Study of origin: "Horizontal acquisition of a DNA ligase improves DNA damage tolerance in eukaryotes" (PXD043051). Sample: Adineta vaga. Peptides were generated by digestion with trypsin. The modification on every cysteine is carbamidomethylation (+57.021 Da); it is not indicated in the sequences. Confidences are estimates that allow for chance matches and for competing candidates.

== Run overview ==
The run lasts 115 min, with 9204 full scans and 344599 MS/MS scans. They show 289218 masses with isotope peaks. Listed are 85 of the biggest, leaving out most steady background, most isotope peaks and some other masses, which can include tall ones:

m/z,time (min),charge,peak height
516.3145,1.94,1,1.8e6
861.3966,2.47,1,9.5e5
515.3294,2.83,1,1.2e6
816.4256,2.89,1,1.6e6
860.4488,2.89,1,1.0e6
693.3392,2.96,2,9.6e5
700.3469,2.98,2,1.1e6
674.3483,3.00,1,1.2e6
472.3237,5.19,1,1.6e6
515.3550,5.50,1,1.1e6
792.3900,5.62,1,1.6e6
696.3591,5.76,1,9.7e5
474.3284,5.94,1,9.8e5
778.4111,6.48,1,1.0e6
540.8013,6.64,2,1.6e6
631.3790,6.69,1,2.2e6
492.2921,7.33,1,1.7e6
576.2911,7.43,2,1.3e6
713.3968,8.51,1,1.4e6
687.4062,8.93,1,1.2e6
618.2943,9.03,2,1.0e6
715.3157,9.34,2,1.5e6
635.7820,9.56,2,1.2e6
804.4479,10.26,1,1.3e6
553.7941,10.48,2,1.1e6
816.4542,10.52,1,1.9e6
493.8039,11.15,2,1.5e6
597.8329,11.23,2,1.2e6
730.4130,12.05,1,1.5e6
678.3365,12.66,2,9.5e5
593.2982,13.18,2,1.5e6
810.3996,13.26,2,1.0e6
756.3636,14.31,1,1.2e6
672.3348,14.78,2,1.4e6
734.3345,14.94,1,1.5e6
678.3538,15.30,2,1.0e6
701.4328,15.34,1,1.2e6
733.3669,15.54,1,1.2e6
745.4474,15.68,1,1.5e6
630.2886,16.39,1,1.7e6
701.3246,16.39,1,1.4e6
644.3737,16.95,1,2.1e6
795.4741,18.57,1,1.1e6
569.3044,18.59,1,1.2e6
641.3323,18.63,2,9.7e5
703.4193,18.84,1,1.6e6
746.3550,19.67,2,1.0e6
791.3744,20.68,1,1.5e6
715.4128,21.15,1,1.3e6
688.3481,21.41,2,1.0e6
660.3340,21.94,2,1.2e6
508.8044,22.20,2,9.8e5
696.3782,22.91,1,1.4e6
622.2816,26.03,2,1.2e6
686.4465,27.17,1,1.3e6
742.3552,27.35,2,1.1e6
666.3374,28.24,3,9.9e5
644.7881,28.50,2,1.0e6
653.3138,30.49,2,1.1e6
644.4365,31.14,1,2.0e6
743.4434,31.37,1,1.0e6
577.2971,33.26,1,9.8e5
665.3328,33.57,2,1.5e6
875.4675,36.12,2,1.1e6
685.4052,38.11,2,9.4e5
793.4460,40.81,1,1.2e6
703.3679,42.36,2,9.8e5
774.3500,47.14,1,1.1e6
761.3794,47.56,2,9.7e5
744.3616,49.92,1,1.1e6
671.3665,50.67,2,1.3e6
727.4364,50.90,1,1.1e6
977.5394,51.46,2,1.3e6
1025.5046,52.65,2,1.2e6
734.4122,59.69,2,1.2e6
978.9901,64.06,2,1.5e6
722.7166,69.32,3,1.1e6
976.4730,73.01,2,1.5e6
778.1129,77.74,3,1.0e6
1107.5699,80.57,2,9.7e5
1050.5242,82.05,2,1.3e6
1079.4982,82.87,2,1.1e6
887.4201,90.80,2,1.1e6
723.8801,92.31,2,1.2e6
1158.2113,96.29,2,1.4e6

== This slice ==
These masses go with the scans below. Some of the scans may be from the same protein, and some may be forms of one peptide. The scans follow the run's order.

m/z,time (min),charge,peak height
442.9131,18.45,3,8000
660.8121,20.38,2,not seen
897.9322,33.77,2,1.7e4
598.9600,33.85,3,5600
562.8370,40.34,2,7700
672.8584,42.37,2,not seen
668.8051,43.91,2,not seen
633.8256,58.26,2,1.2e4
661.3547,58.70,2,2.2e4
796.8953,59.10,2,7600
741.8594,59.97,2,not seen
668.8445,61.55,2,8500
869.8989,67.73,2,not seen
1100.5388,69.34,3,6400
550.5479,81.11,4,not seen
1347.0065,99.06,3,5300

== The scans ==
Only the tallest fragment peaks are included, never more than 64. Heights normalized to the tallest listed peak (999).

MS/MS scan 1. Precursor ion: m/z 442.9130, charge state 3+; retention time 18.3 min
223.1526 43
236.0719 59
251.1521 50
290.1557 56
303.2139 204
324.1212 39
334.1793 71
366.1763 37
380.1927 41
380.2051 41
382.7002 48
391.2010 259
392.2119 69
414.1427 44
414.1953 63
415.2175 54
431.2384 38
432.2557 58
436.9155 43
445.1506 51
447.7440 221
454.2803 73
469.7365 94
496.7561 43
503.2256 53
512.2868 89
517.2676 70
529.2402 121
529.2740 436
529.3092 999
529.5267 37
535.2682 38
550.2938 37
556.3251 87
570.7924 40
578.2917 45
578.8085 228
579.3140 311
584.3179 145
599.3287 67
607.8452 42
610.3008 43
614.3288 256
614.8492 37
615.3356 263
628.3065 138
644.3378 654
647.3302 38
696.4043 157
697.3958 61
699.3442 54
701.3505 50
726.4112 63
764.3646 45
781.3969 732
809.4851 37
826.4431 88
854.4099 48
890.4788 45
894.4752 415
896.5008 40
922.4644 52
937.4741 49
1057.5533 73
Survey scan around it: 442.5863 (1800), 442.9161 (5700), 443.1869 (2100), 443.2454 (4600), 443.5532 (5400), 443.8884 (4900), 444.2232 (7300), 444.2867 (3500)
Peak identities: 303.2139 (y2) | 432.2557 (y3) | 529.3092 (y4) | 644.3378 (y5) | 781.3969 (y6) | 391.2010 (y6^2) | 894.4752 (y7) | 447.7440 (y7^2) | 1057.5533 (y8) | 529.2740 (y8^2) | 578.8085 (y9^2) | 614.3288 (y10^2) | 512.2868 (y4-NH3) | 764.3646 (y6-NH3) | 251.1521 (internal LH) | 366.1763 (internal LHD) | 529.2402 (internal YLHD) | 579.3140 (y9^2 M+1)
Leading candidate: VAVYLHDPEKR
How sure: 99%
Protein: DNA ligase 4 (KXQ929_LOCUS16236, A0A819AMJ7, Adineta steineri)

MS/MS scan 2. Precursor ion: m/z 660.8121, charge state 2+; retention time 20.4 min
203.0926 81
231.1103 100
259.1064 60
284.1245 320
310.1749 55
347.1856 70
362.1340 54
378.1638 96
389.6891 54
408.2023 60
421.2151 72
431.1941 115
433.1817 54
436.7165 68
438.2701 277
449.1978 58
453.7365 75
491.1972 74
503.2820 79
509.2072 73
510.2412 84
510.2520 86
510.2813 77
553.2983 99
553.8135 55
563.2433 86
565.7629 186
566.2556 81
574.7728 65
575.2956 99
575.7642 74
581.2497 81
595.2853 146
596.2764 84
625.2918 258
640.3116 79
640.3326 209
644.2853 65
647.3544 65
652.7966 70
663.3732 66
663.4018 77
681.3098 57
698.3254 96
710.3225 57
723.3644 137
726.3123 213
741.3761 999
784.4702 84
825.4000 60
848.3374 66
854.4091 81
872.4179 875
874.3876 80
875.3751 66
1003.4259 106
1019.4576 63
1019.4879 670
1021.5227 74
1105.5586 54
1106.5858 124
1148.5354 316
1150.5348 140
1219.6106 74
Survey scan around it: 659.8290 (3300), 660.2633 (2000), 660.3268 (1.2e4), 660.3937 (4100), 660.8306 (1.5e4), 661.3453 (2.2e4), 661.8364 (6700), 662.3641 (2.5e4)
Peak identities: 310.1749 (y2) | 438.2701 (y3) | 553.2983 (y4) | 640.3326 (y5) | 741.3761 (y6) | 872.4179 (y7) | 436.7165 (y7^2) | 1019.4879 (y8) | 510.2520 (y8^2) | 1148.5354 (y9) | 574.7728 (y9^2) | 625.2918 (y10^2) | 449.1978 (b4) | 723.3644 (y6-H2O) | 854.4091 (y7-H2O) | 565.7629 (y9-H2O^2) | 566.2556 (y9-NH3^2) | 284.1245 (b3-H2O) | 431.1941 (b4-H2O) | 378.1638 (internal TEF) | 509.2072 (internal TEFM)
Leading candidate: ATEFMTSDKYK
How sure: 99%
Protein: DNA ligase 4 (KXQ929_LOCUS16236, A0A819AMJ7, Adineta steineri)

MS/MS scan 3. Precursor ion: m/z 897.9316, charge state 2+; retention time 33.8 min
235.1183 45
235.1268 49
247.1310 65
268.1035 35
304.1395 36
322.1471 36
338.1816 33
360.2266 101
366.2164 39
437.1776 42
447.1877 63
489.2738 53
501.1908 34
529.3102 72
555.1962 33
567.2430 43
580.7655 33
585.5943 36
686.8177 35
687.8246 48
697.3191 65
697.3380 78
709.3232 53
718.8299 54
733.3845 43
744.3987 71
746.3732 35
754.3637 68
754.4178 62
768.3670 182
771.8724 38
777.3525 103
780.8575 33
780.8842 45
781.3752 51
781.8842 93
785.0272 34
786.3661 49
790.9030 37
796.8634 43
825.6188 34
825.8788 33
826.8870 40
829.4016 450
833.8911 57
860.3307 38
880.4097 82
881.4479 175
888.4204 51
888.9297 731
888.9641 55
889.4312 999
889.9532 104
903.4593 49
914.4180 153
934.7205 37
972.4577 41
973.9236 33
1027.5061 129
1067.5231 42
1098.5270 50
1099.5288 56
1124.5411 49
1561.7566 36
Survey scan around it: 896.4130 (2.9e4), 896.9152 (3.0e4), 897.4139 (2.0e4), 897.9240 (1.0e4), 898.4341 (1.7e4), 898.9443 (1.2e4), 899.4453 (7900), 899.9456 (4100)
Peak identities: 360.2266 (y4) | 489.2738 (y5) | 777.3525 (y7) | 914.4180 (y8) | 1027.5061 (y9) | 1098.5270 (y10) | 780.8842 (y14^2) | 829.4016 (y15^2) | 235.1183 (b2) | 322.1471 (b3) | 437.1776 (b4) | 697.3380 (b6) | 768.3670 (b7) | 881.4479 (b8) | 771.8724 (y14-H2O^2) | 304.1395 (b3-H2O) | 580.7655 (b10-H2O^2) | 709.3232 (b12-H2O^2) | 888.9297 (prec-H2O^2) | 889.4312 (prec-NH3^2) | 447.1877 (internal PSDF) | 555.1962 (internal HCQE) | 1099.5288 (y10 M+1)
Leading candidate: HPSDFIALHCQEVGGK
How sure: 99%
Protein: DNA ligase 4 (KXQ929_LOCUS16236, A0A819AMJ7, Adineta steineri)

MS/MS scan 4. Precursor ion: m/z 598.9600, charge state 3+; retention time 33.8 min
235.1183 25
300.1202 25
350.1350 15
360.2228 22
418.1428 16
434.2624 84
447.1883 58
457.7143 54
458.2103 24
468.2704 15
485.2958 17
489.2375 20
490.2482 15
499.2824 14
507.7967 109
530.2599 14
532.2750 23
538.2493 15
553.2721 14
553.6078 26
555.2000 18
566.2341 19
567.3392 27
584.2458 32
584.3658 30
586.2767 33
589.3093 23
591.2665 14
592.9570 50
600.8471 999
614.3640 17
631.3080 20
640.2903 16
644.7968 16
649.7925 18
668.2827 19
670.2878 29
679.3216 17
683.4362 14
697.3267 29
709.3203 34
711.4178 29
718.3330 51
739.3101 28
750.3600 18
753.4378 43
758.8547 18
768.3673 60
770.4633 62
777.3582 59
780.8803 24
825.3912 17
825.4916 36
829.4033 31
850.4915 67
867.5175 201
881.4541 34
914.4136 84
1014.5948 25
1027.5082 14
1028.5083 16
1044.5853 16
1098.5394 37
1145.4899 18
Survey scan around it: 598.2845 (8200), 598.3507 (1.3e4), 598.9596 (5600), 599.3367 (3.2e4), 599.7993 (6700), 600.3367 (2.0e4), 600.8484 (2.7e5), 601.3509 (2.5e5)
Same neutral mass as scan 3, in a different charge state and at about the same time. Recurring here: scan 3's b8, y4, y7, y8, y9, y10, y14^2 and y15^2.
Peak identities: 360.2228 (y4) | 777.3582 (y7) | 914.4136 (y8) | 457.7143 (y8^2) | 1027.5082 (y9) | 1098.5394 (y10) | 780.8803 (y14^2) | 829.4033 (y15^2) | 553.2721 (y15^3) | 235.1183 (b2) | 584.2458 (b5) | 697.3267 (b6) | 768.3673 (b7) | 881.4541 (b8) | 718.3330 (b12^2) | 566.2341 (b5-H2O) | 679.3216 (b6-H2O) | 750.3600 (b7-H2O) | 644.7968 (b11-H2O^2) | 709.3203 (b12-H2O^2) | 758.8547 (b13-H2O^2) | 592.9570 (prec-H2O^3) | 300.1202 (internal PSD) | 350.1350 (internal SDF) | 418.1428 (internal CQE) | 447.1883 (internal PSDF) | 555.2000 (internal HCQE) | 631.3080 (internal PSDFIA) | 553.6078 (y15^3 M+1) | 1028.5083 (y9 M+1)
Leading candidate: HPSDFIALHCQEVGGK
How sure: 99%
Protein: DNA ligase 4 (KXQ929_LOCUS16236, A0A819AMJ7, Adineta steineri)

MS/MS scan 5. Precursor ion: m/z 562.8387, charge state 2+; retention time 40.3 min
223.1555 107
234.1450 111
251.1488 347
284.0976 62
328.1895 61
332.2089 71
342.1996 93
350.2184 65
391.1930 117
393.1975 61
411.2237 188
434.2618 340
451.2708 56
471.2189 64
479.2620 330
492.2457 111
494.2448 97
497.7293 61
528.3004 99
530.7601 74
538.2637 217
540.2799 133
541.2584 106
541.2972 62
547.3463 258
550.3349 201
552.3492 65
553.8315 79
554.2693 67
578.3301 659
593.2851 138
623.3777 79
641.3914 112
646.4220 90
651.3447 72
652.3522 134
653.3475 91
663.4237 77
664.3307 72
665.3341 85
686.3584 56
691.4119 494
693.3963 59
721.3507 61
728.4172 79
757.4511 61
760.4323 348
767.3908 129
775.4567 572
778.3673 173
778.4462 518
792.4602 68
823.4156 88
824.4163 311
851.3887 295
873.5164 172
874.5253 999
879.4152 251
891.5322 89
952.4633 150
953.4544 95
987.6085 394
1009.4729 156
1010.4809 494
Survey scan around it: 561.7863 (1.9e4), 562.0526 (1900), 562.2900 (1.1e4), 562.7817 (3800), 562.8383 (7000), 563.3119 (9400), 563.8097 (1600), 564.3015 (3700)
Peak identities: 234.1450 (y2) | 434.2618 (y4) | 547.3463 (y5) | 775.4567 (y7) | 874.5253 (y8) | 987.6085 (y9) | 251.1488 (b2) | 350.2184 (b3) | 479.2620 (b4) | 578.3301 (b5) | 691.4119 (b6) | 778.4462 (b7) | 891.5322 (b8) | 757.4511 (y7-H2O) | 332.2089 (b3-H2O) | 760.4323 (b7-H2O) | 873.5164 (b8-H2O) | 223.1555 (a2) | 550.3349 (a5) | 663.4237 (a6) | 553.8315 (prec-H2O^2) | 328.1895 (internal VEV)
Leading candidate: HLVEVLSISK
How sure: 99%
Protein: DNA ligase 4 (KXQ929_LOCUS16236, A0A819AMJ7, Adineta steineri)

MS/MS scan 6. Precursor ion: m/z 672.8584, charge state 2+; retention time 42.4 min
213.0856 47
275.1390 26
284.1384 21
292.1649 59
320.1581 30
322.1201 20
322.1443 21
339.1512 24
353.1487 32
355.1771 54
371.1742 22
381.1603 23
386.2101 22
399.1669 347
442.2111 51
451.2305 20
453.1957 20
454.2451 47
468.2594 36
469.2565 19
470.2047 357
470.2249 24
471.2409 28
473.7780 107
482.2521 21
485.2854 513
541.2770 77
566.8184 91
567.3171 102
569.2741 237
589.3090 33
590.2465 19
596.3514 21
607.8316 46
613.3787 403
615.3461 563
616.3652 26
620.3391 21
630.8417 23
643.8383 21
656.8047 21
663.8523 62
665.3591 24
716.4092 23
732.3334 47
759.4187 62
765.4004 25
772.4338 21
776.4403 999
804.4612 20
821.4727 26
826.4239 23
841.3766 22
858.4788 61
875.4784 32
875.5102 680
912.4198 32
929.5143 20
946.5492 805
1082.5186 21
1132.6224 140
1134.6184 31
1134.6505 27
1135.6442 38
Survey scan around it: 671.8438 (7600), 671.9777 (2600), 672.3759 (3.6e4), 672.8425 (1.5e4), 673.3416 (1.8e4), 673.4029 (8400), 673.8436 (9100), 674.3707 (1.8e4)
Peak identities: 485.2854 (y4) | 613.3787 (y5) | 776.4403 (y6) | 875.5102 (y7) | 946.5492 (y8) | 473.7780 (y8^2) | 1132.6224 (y9) | 566.8184 (y9^2) | 615.3461 (y10^2) | 213.0856 (b2) | 399.1669 (b3) | 470.2047 (b4) | 569.2741 (b5) | 732.3334 (b6) | 468.2594 (y4-NH3) | 596.3514 (y5-NH3) | 759.4187 (y6-NH3) | 858.4788 (y7-NH3) | 929.5143 (y8-NH3) | 381.1603 (b3-H2O) | 371.1742 (a3) | 442.2111 (a4) | 541.2770 (a5) | 663.8523 (prec-H2O^2) | 284.1384 (internal PW) | 292.1649 (internal YK) | 355.1771 (internal PWA) | 454.2451 (internal PWAV) | 567.3171 (y9^2 M+1)
Leading candidate: DPWAVYKPNVR
How sure: 99%
Protein: DNA ligase 4 (KXQ929_LOCUS16236, A0A819AMJ7, Adineta steineri)

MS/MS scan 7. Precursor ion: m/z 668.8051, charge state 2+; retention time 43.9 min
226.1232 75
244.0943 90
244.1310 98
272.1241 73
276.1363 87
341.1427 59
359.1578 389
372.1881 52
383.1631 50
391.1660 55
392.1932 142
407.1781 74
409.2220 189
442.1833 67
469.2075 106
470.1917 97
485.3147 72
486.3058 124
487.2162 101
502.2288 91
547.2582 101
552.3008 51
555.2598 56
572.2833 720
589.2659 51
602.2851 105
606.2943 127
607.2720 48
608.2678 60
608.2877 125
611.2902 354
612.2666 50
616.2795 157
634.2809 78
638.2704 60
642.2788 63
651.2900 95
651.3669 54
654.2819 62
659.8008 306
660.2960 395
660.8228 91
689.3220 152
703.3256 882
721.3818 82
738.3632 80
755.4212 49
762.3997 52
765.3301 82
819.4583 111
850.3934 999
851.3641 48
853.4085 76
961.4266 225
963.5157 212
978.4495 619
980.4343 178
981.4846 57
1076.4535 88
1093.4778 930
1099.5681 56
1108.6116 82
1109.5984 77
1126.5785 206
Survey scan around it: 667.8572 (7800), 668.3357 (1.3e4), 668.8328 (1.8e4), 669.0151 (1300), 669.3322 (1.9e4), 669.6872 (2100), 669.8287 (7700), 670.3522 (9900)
Peak identities: 409.2220 (y3) | 572.2833 (y4) | 703.3256 (y5) | 850.3934 (y6) | 978.4495 (y7) | 1093.4778 (y8) | 611.2902 (y9^2) | 244.1310 (b2) | 359.1578 (b3) | 487.2162 (b4) | 634.2809 (b5) | 765.3301 (b6) | 383.1631 (b6^2) | 392.1932 (y3-NH3) | 555.2598 (y4-NH3) | 961.4266 (y7-NH3) | 1076.4535 (y8-NH3) | 602.2851 (y9-H2O^2) | 341.1427 (b3-H2O) | 469.2075 (b4-H2O) | 470.1917 (b4-NH3) | 616.2795 (b5-H2O) | 659.8008 (prec-H2O^2) | 660.2960 (prec-NH3^2) | 244.0943 (internal DQ) | 276.1363 (internal QF) | 372.1881 (internal KDQ) | 407.1781 (internal QFM) | 442.1833 (internal FMY)
Leading candidate: DKDQFMYFSR
How sure: 99%
Protein: DNA ligase 4 (KXQ929_LOCUS16236, A0A819AMJ7, Adineta steineri)

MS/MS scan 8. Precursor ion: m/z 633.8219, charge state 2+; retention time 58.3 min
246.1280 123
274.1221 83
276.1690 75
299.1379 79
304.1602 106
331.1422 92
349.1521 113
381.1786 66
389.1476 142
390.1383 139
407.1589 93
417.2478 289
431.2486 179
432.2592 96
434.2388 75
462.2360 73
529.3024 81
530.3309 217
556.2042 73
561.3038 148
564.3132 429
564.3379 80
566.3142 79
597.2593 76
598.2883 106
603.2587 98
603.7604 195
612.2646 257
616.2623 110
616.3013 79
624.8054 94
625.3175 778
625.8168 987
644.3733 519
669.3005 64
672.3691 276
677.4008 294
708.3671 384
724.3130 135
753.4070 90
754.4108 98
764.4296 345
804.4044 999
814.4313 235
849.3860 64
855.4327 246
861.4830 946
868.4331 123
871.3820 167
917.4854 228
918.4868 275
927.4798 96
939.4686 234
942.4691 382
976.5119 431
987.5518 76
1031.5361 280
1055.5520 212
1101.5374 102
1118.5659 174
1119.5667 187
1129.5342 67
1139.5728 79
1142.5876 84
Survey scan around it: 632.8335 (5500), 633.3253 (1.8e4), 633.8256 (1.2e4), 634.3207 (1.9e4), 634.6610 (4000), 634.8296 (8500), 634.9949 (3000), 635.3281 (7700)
Peak identities: 304.1602 (y2) | 417.2478 (y3) | 530.3309 (y4) | 644.3733 (y5) | 804.4044 (y6) | 917.4854 (y7) | 1031.5361 (y8) | 1118.5659 (y9) | 349.1521 (b3) | 462.2360 (b4) | 849.3860 (b7) | 1101.5374 (y9-NH3) | 331.1422 (b3-H2O) | 434.2388 (a4) | 624.8054 (prec-NH3^2) | 918.4868 (y7 M+1) | 1119.5667 (y9 M+1)
Leading candidate: FSNLCNLLER via the M+1 peak
How sure: 99%
Protein: DNA ligase 4 (KXQ929_LOCUS16236, A0A819AMJ7, Adineta steineri)

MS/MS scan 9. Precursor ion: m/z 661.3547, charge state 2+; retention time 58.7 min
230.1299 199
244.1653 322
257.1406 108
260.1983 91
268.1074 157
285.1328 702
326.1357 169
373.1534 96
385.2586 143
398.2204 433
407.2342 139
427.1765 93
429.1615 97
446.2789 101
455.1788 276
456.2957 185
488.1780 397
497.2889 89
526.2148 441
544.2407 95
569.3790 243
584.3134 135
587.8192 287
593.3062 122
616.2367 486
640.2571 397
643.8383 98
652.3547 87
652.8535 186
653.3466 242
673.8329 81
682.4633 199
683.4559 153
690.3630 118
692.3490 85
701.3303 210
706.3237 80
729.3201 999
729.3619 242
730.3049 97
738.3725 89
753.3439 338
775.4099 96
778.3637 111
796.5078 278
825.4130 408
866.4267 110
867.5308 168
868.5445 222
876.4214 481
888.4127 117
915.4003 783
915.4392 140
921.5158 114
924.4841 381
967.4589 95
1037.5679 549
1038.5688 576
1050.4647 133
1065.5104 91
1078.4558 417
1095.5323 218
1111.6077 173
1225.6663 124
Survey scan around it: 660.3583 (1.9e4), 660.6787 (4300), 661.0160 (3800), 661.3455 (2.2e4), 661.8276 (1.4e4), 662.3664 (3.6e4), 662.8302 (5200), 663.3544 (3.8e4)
Peak identities: 260.1983 (y2) | 446.2789 (y3) | 738.3725 (y5) | 825.4130 (y6) | 924.4841 (y7) | 1037.5679 (y8) | 587.8192 (y9^2) | 285.1328 (b2) | 398.2204 (b3) | 497.2889 (b4) | 584.3134 (b5) | 876.4214 (b7) | 729.3619 (b6-H2O) | 257.1406 (a2) | 652.3547 (prec-H2O^2) | 1038.5688 (y8 M+1)
Leading candidate: FHLVSYEWIK
How sure: 99%
Protein: DNA ligase 4 (KXQ929_LOCUS16236, A0A819AMJ7, Adineta steineri)

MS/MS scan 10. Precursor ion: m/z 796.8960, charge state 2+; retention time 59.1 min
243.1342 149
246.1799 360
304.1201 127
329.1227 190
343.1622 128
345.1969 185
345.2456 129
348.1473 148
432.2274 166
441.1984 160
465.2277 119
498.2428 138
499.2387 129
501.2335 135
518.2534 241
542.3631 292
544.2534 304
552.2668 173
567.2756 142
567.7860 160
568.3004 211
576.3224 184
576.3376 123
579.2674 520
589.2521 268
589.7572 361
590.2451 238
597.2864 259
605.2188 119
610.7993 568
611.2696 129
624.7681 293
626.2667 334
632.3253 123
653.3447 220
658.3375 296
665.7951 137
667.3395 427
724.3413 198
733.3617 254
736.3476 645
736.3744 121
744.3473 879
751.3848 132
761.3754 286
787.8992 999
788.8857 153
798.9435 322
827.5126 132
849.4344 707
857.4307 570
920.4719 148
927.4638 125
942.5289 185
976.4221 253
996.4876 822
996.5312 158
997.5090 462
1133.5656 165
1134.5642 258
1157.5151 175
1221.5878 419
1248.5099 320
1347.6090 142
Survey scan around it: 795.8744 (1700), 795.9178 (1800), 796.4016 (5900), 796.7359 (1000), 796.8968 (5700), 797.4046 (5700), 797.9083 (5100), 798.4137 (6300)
Peak identities: 246.1799 (y2) | 345.2456 (y3) | 576.3224 (y5) | 736.3476 (y6) | 849.4344 (y7) | 996.4876 (y8) | 1133.5656 (y9) | 567.2756 (y9^2) | 610.7993 (y10^2) | 667.3395 (y11^2) | 761.3754 (y13^2) | 597.2864 (b6) | 744.3473 (b7) | 857.4307 (b8) | 589.2521 (b10^2) | 1248.5099 (b11) | 624.7681 (b11^2) | 1347.6090 (b12) | 658.3375 (y11-H2O^2) | 724.3413 (y12-NH3^2) | 579.2674 (b6-H2O) | 787.8992 (prec-H2O^2) | 589.7572 (b10^2 M+1)
Leading candidate: AGMLSHFLCCAVVK
How sure: 99%
Protein: DNA ligase 4 (KXQ929_LOCUS16236, A0A819AMJ7, Adineta steineri)

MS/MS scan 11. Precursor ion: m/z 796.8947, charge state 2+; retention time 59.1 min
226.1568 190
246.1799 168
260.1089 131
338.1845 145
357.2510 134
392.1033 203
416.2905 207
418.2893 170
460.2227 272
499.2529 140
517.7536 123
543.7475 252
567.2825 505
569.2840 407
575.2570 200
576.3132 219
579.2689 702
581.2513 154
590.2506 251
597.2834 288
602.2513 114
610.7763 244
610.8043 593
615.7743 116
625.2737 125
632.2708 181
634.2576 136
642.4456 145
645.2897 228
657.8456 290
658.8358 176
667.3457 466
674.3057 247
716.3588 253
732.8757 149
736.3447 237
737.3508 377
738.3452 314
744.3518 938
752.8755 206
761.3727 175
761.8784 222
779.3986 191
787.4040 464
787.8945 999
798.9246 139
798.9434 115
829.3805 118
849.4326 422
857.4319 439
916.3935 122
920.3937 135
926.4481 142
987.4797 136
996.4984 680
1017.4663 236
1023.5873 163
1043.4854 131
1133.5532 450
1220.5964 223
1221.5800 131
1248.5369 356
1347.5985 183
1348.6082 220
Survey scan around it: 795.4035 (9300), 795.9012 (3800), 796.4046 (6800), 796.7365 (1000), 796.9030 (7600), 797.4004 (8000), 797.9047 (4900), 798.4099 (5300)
The same precursor as scan 10 and at about the same time. Shared peaks include that scan's y6, y7, y8, y9, y9^2, y10^2, y11^2 and y13^2.
Peak identities: 246.1799 (y2) | 416.2905 (y4) | 576.3132 (y5) | 736.3447 (y6) | 849.4326 (y7) | 996.4984 (y8) | 1133.5532 (y9) | 567.2825 (y9^2) | 1220.5964 (y10) | 610.8043 (y10^2) | 667.3457 (y11^2) | 732.8757 (y12^2) | 761.3727 (y13^2) | 260.1089 (b3) | 460.2227 (b5) | 597.2834 (b6) | 744.3518 (b7) | 857.4319 (b8) | 1017.4663 (b9) | 1248.5369 (b11) | 1347.5985 (b12) | 674.3057 (b12^2) | 658.8358 (y11-NH3^2) | 579.2689 (b6-H2O) | 615.7743 (b11-H2O^2) | 569.2840 (a6) | 716.3588 (a7) | 787.8945 (prec-H2O^2) | 338.1845 (internal LSH) | 392.1033 (internal CCA) | 761.8784 (y13^2 M+1) | 1348.6082 (b12 M+1)
Leading candidate: AGMLSHFLCCAVVK
How sure: 99%
Protein: DNA ligase 4 (KXQ929_LOCUS16236, A0A819AMJ7, Adineta steineri)

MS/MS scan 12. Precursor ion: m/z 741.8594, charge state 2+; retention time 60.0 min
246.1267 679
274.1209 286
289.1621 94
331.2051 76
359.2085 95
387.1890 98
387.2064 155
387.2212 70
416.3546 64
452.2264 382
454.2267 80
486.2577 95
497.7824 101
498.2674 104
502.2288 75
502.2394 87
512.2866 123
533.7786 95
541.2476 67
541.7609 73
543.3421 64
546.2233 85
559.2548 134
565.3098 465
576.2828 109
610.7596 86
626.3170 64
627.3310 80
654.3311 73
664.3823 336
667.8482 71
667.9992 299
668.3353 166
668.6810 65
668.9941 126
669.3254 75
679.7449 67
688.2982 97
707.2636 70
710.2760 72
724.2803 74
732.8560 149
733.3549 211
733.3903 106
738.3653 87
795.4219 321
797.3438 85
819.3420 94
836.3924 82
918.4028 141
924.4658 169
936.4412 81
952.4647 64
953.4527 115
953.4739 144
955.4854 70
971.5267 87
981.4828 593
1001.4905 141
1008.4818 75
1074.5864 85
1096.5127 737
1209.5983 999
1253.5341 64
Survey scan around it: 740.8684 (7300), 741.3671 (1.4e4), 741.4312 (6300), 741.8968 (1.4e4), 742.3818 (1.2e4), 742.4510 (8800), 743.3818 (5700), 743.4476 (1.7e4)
Peak identities: 289.1621 (y2) | 452.2264 (y3) | 565.3098 (y4) | 664.3823 (y5) | 795.4219 (y6) | 924.4658 (y7) | 981.4828 (y8) | 1096.5127 (y9) | 1209.5983 (y10) | 274.1209 (b2) | 387.2064 (b3) | 502.2288 (b4) | 559.2548 (b5) | 688.2982 (b6) | 819.3420 (b7) | 918.4028 (b8) | 454.2267 (y7-NH3^2) | 541.2476 (b5-H2O) | 246.1267 (a2) | 359.2085 (a3) | 732.8560 (prec-H2O^2) | 733.3549 (prec-NH3^2)
Leading candidate: CIIDGEMVIYNR
How sure: 99%
Protein: DNA ligase 4 (KXQ929_LOCUS16236, A0A819AMJ7, Adineta steineri)

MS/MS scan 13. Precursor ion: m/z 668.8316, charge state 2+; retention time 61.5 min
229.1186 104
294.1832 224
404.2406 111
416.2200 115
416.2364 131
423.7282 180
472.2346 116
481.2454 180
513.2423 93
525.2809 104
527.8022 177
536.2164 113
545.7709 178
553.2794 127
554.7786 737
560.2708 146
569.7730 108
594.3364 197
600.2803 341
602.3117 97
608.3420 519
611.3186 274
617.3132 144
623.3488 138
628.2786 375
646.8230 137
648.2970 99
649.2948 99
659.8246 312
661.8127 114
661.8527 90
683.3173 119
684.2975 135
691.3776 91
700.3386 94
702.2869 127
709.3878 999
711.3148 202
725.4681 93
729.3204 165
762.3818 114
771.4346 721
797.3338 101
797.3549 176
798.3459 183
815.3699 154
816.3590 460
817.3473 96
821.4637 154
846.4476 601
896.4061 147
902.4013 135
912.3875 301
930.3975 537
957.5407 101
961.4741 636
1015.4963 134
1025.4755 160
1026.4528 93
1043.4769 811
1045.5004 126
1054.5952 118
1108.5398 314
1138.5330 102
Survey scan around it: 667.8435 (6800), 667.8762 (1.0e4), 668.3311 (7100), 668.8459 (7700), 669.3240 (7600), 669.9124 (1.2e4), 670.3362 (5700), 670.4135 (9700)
Peak identities: 294.1832 (y2) | 608.3420 (y5) | 709.3878 (y6) | 846.4476 (y7) | 423.7282 (y7^2) | 961.4741 (y8) | 481.2454 (y8^2) | 1108.5398 (y9) | 554.7786 (y9^2) | 611.3186 (y10^2) | 229.1186 (b2) | 628.2786 (b5) | 729.3204 (b6) | 816.3590 (b7) | 930.3975 (b8) | 1043.4769 (b9) | 691.3776 (y6-H2O) | 472.2346 (y8-H2O^2) | 545.7709 (y9-H2O^2) | 602.3117 (y10-H2O^2) | 711.3148 (b6-H2O) | 798.3459 (b7-H2O) | 912.3875 (b8-H2O) | 1025.4755 (b9-H2O) | 1026.4528 (b9-NH3) | 513.2423 (b9-H2O^2) | 600.2803 (a5) | 902.4013 (a8) | 659.8246 (prec-H2O^2)
Leading candidate: DLFDHTSNLFK
How sure: 99%
Protein: DNA ligase 4 (KXQ929_LOCUS16236, A0A819AMJ7, Adineta steineri)

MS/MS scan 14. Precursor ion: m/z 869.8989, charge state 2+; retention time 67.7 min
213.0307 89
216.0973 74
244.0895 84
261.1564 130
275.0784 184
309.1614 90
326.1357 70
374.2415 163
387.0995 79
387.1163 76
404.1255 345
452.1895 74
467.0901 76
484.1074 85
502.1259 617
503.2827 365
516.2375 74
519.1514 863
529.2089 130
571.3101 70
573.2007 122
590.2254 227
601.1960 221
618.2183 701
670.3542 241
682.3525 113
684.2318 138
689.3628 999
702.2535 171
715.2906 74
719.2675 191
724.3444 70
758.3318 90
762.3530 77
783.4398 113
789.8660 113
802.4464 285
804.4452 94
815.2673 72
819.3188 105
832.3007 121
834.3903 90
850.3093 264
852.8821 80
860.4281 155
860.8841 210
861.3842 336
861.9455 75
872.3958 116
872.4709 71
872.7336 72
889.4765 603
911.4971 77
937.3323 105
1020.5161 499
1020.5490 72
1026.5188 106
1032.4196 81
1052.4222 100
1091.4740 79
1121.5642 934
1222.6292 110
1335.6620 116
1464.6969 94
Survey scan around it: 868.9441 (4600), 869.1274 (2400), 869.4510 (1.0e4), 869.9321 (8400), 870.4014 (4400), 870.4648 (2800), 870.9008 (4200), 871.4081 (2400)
Peak identities: 261.1564 (y2) | 374.2415 (y3) | 503.2827 (y4) | 689.3628 (y5) | 802.4464 (y6) | 889.4765 (y7) | 1020.5161 (y8) | 1121.5642 (y9) | 1335.6620 (y11) | 1464.6969 (y12) | 789.8660 (y13^2) | 275.0784 (b2) | 404.1255 (b3) | 519.1514 (b4) | 618.2183 (b5) | 719.2675 (b6) | 850.3093 (b7) | 937.3323 (b8) | 724.3444 (y12-NH3^2) | 387.0995 (b3-NH3) | 502.1259 (b4-NH3) | 601.1960 (b5-NH3) | 832.3007 (b7-H2O) | 1032.4196 (b9-H2O) | 590.2254 (a5) | 860.8841 (prec-H2O^2) | 861.3842 (prec-NH3^2)
Leading candidate: CNEDVTMSIWEINK
How sure: 99%
Protein: DNA ligase 4 (KXQ929_LOCUS16236, A0A819AMJ7, Adineta steineri)

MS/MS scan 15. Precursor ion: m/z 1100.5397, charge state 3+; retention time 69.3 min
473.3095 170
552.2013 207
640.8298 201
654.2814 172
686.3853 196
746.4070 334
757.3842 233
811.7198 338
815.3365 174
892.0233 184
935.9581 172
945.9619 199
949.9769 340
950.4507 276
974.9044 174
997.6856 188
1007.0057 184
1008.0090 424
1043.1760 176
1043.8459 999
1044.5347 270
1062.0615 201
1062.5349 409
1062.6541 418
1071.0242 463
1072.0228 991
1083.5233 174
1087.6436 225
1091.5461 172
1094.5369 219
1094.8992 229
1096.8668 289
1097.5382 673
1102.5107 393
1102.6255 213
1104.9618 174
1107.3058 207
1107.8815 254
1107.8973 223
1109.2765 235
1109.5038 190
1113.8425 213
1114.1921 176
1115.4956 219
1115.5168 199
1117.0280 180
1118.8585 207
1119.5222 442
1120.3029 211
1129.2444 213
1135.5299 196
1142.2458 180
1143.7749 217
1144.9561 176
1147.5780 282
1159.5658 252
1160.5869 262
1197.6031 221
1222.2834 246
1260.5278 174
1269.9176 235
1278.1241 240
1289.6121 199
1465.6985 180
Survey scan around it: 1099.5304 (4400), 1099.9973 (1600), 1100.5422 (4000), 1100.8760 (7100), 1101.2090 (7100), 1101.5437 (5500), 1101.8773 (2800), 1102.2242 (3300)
Peak identities: 473.3095 (y4) | 1062.5349 (y9) | 1159.5658 (y10) | 1197.6031 (y20^2) | 1043.1760 (y26^3) | 746.4070 (b7) | 949.9769 (b16^2) | 1071.0242 (b18^2) | 1044.5347 (y9-H2O) | 1094.5369 (prec-H2O^3)
Leading candidate: TAPSYILCTHEKPDVWIEPNDSCIVQVK
How sure: 60%
Runners-up: anything else (confidence 40%)
Protein: DNA ligase 4 (KXQ929_LOCUS16236, A0A819AMJ7, Adineta steineri), if the peptide is right

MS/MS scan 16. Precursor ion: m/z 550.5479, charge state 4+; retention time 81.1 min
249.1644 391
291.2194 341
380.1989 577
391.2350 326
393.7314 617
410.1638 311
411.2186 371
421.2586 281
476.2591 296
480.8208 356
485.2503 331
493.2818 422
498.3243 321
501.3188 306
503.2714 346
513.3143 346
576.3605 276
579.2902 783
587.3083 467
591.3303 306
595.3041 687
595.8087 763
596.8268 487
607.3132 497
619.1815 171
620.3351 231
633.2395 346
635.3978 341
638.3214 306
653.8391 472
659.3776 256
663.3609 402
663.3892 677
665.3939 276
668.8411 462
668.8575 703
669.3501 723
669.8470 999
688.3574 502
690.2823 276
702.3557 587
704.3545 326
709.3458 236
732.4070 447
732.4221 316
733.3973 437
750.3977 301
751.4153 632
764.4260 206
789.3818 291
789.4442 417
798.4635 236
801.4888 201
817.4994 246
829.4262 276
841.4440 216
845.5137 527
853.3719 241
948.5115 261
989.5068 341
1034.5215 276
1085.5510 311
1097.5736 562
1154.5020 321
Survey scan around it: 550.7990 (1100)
Peak identities: 702.3557 (y6) | 503.2714 (y8^2) | 595.3041 (y10^2) | 668.8411 (y11^2) | 380.1989 (b3) | 493.2818 (b4) | 663.3892 (b6) | 948.5115 (b17^2) | 587.3083 (y5-H2O) | 841.4440 (y7-NH3) | 1085.5510 (y9-NH3) | 732.4070 (b7-H2O) | 595.8087 (y10^2 M+1)
Leading candidate: LHEIGLSIFSPFRPMLGER
How sure: 40%
Runners-up: LHEIGLSLFSPFRPMLGER (confidence 40%); anything else (confidence 20%)
The sequence fits with Ile and with Leu.
Protein: DNA ligase 4 (KXQ929_LOCUS16236, A0A819AMJ7, Adineta steineri)

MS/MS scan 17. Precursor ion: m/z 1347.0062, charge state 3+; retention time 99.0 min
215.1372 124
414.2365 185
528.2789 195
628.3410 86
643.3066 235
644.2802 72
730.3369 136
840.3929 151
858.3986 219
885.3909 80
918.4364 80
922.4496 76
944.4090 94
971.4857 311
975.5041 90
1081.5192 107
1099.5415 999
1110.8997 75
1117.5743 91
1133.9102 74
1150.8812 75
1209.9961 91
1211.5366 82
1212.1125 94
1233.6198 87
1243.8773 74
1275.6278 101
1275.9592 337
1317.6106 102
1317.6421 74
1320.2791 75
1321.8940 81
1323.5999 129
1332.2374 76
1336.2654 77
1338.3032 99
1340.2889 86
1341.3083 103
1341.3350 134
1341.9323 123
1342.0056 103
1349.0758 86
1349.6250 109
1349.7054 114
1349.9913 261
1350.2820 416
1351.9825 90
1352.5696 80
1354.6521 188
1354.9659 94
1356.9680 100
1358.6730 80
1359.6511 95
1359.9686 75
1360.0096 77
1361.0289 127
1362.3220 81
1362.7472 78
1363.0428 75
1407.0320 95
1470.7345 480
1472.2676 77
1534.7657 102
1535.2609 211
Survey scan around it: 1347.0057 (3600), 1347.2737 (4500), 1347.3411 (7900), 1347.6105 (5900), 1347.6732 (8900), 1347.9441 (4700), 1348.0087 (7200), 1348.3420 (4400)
Peak identities: none
Leading candidate: no peptide assigned

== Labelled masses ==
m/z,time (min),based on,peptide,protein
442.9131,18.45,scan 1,VAVYLHDPEKR,DNA ligase 4 (A0A819AMJ7)
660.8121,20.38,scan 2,ATEFMTSDKYK,DNA ligase 4 (A0A819AMJ7)
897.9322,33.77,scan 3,HPSDFIALHCQEVGGK,DNA ligase 4 (A0A819AMJ7)
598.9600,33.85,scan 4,HPSDFIALHCQEVGGK,DNA ligase 4 (A0A819AMJ7)
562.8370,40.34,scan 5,HLVEVLSISK,DNA ligase 4 (A0A819AMJ7)
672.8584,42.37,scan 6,DPWAVYKPNVR,DNA ligase 4 (A0A819AMJ7)
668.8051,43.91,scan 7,DKDQFMYFSR,DNA ligase 4 (A0A819AMJ7)
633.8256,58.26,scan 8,FSNLCNLLER via the M+1 peak,DNA ligase 4 (A0A819AMJ7)
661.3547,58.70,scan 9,FHLVSYEWIK,DNA ligase 4 (A0A819AMJ7)
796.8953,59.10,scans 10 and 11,AGMLSHFLCCAVVK,DNA ligase 4 (A0A819AMJ7)
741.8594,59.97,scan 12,CIIDGEMVIYNR,DNA ligase 4 (A0A819AMJ7)
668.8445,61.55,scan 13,DLFDHTSNLFK,DNA ligase 4 (A0A819AMJ7)
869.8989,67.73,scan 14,CNEDVTMSIWEINK,DNA ligase 4 (A0A819AMJ7)
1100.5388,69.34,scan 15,TAPSYILCTHEKPDVWIEPNDSCIVQVK (uncertain),"DNA ligase 4 (A0A819AMJ7), if the peptide is right"
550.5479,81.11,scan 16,LHEIGLSIFSPFRPMLGER (I or L uncertain),DNA ligase 4 (A0A819AMJ7)
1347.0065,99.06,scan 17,not assigned,-

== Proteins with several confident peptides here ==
- Scans 1, 2, 3, 4, 5, 6, 7, 8, 9, 10, 11, 12, 13, 14 and 16: 13 peptides of DNA ligase 4 (KXQ929_LOCUS16236, A0A819AMJ7, Adineta steineri). These scans cover residues 47-62, 515-524, 615-624, 661-674, 739-779, 819-828, 862-873, 971-981, 1017-1030, 1121-1131 and 1509-1518 of its 1534 residues. Scan 15 may belong here too.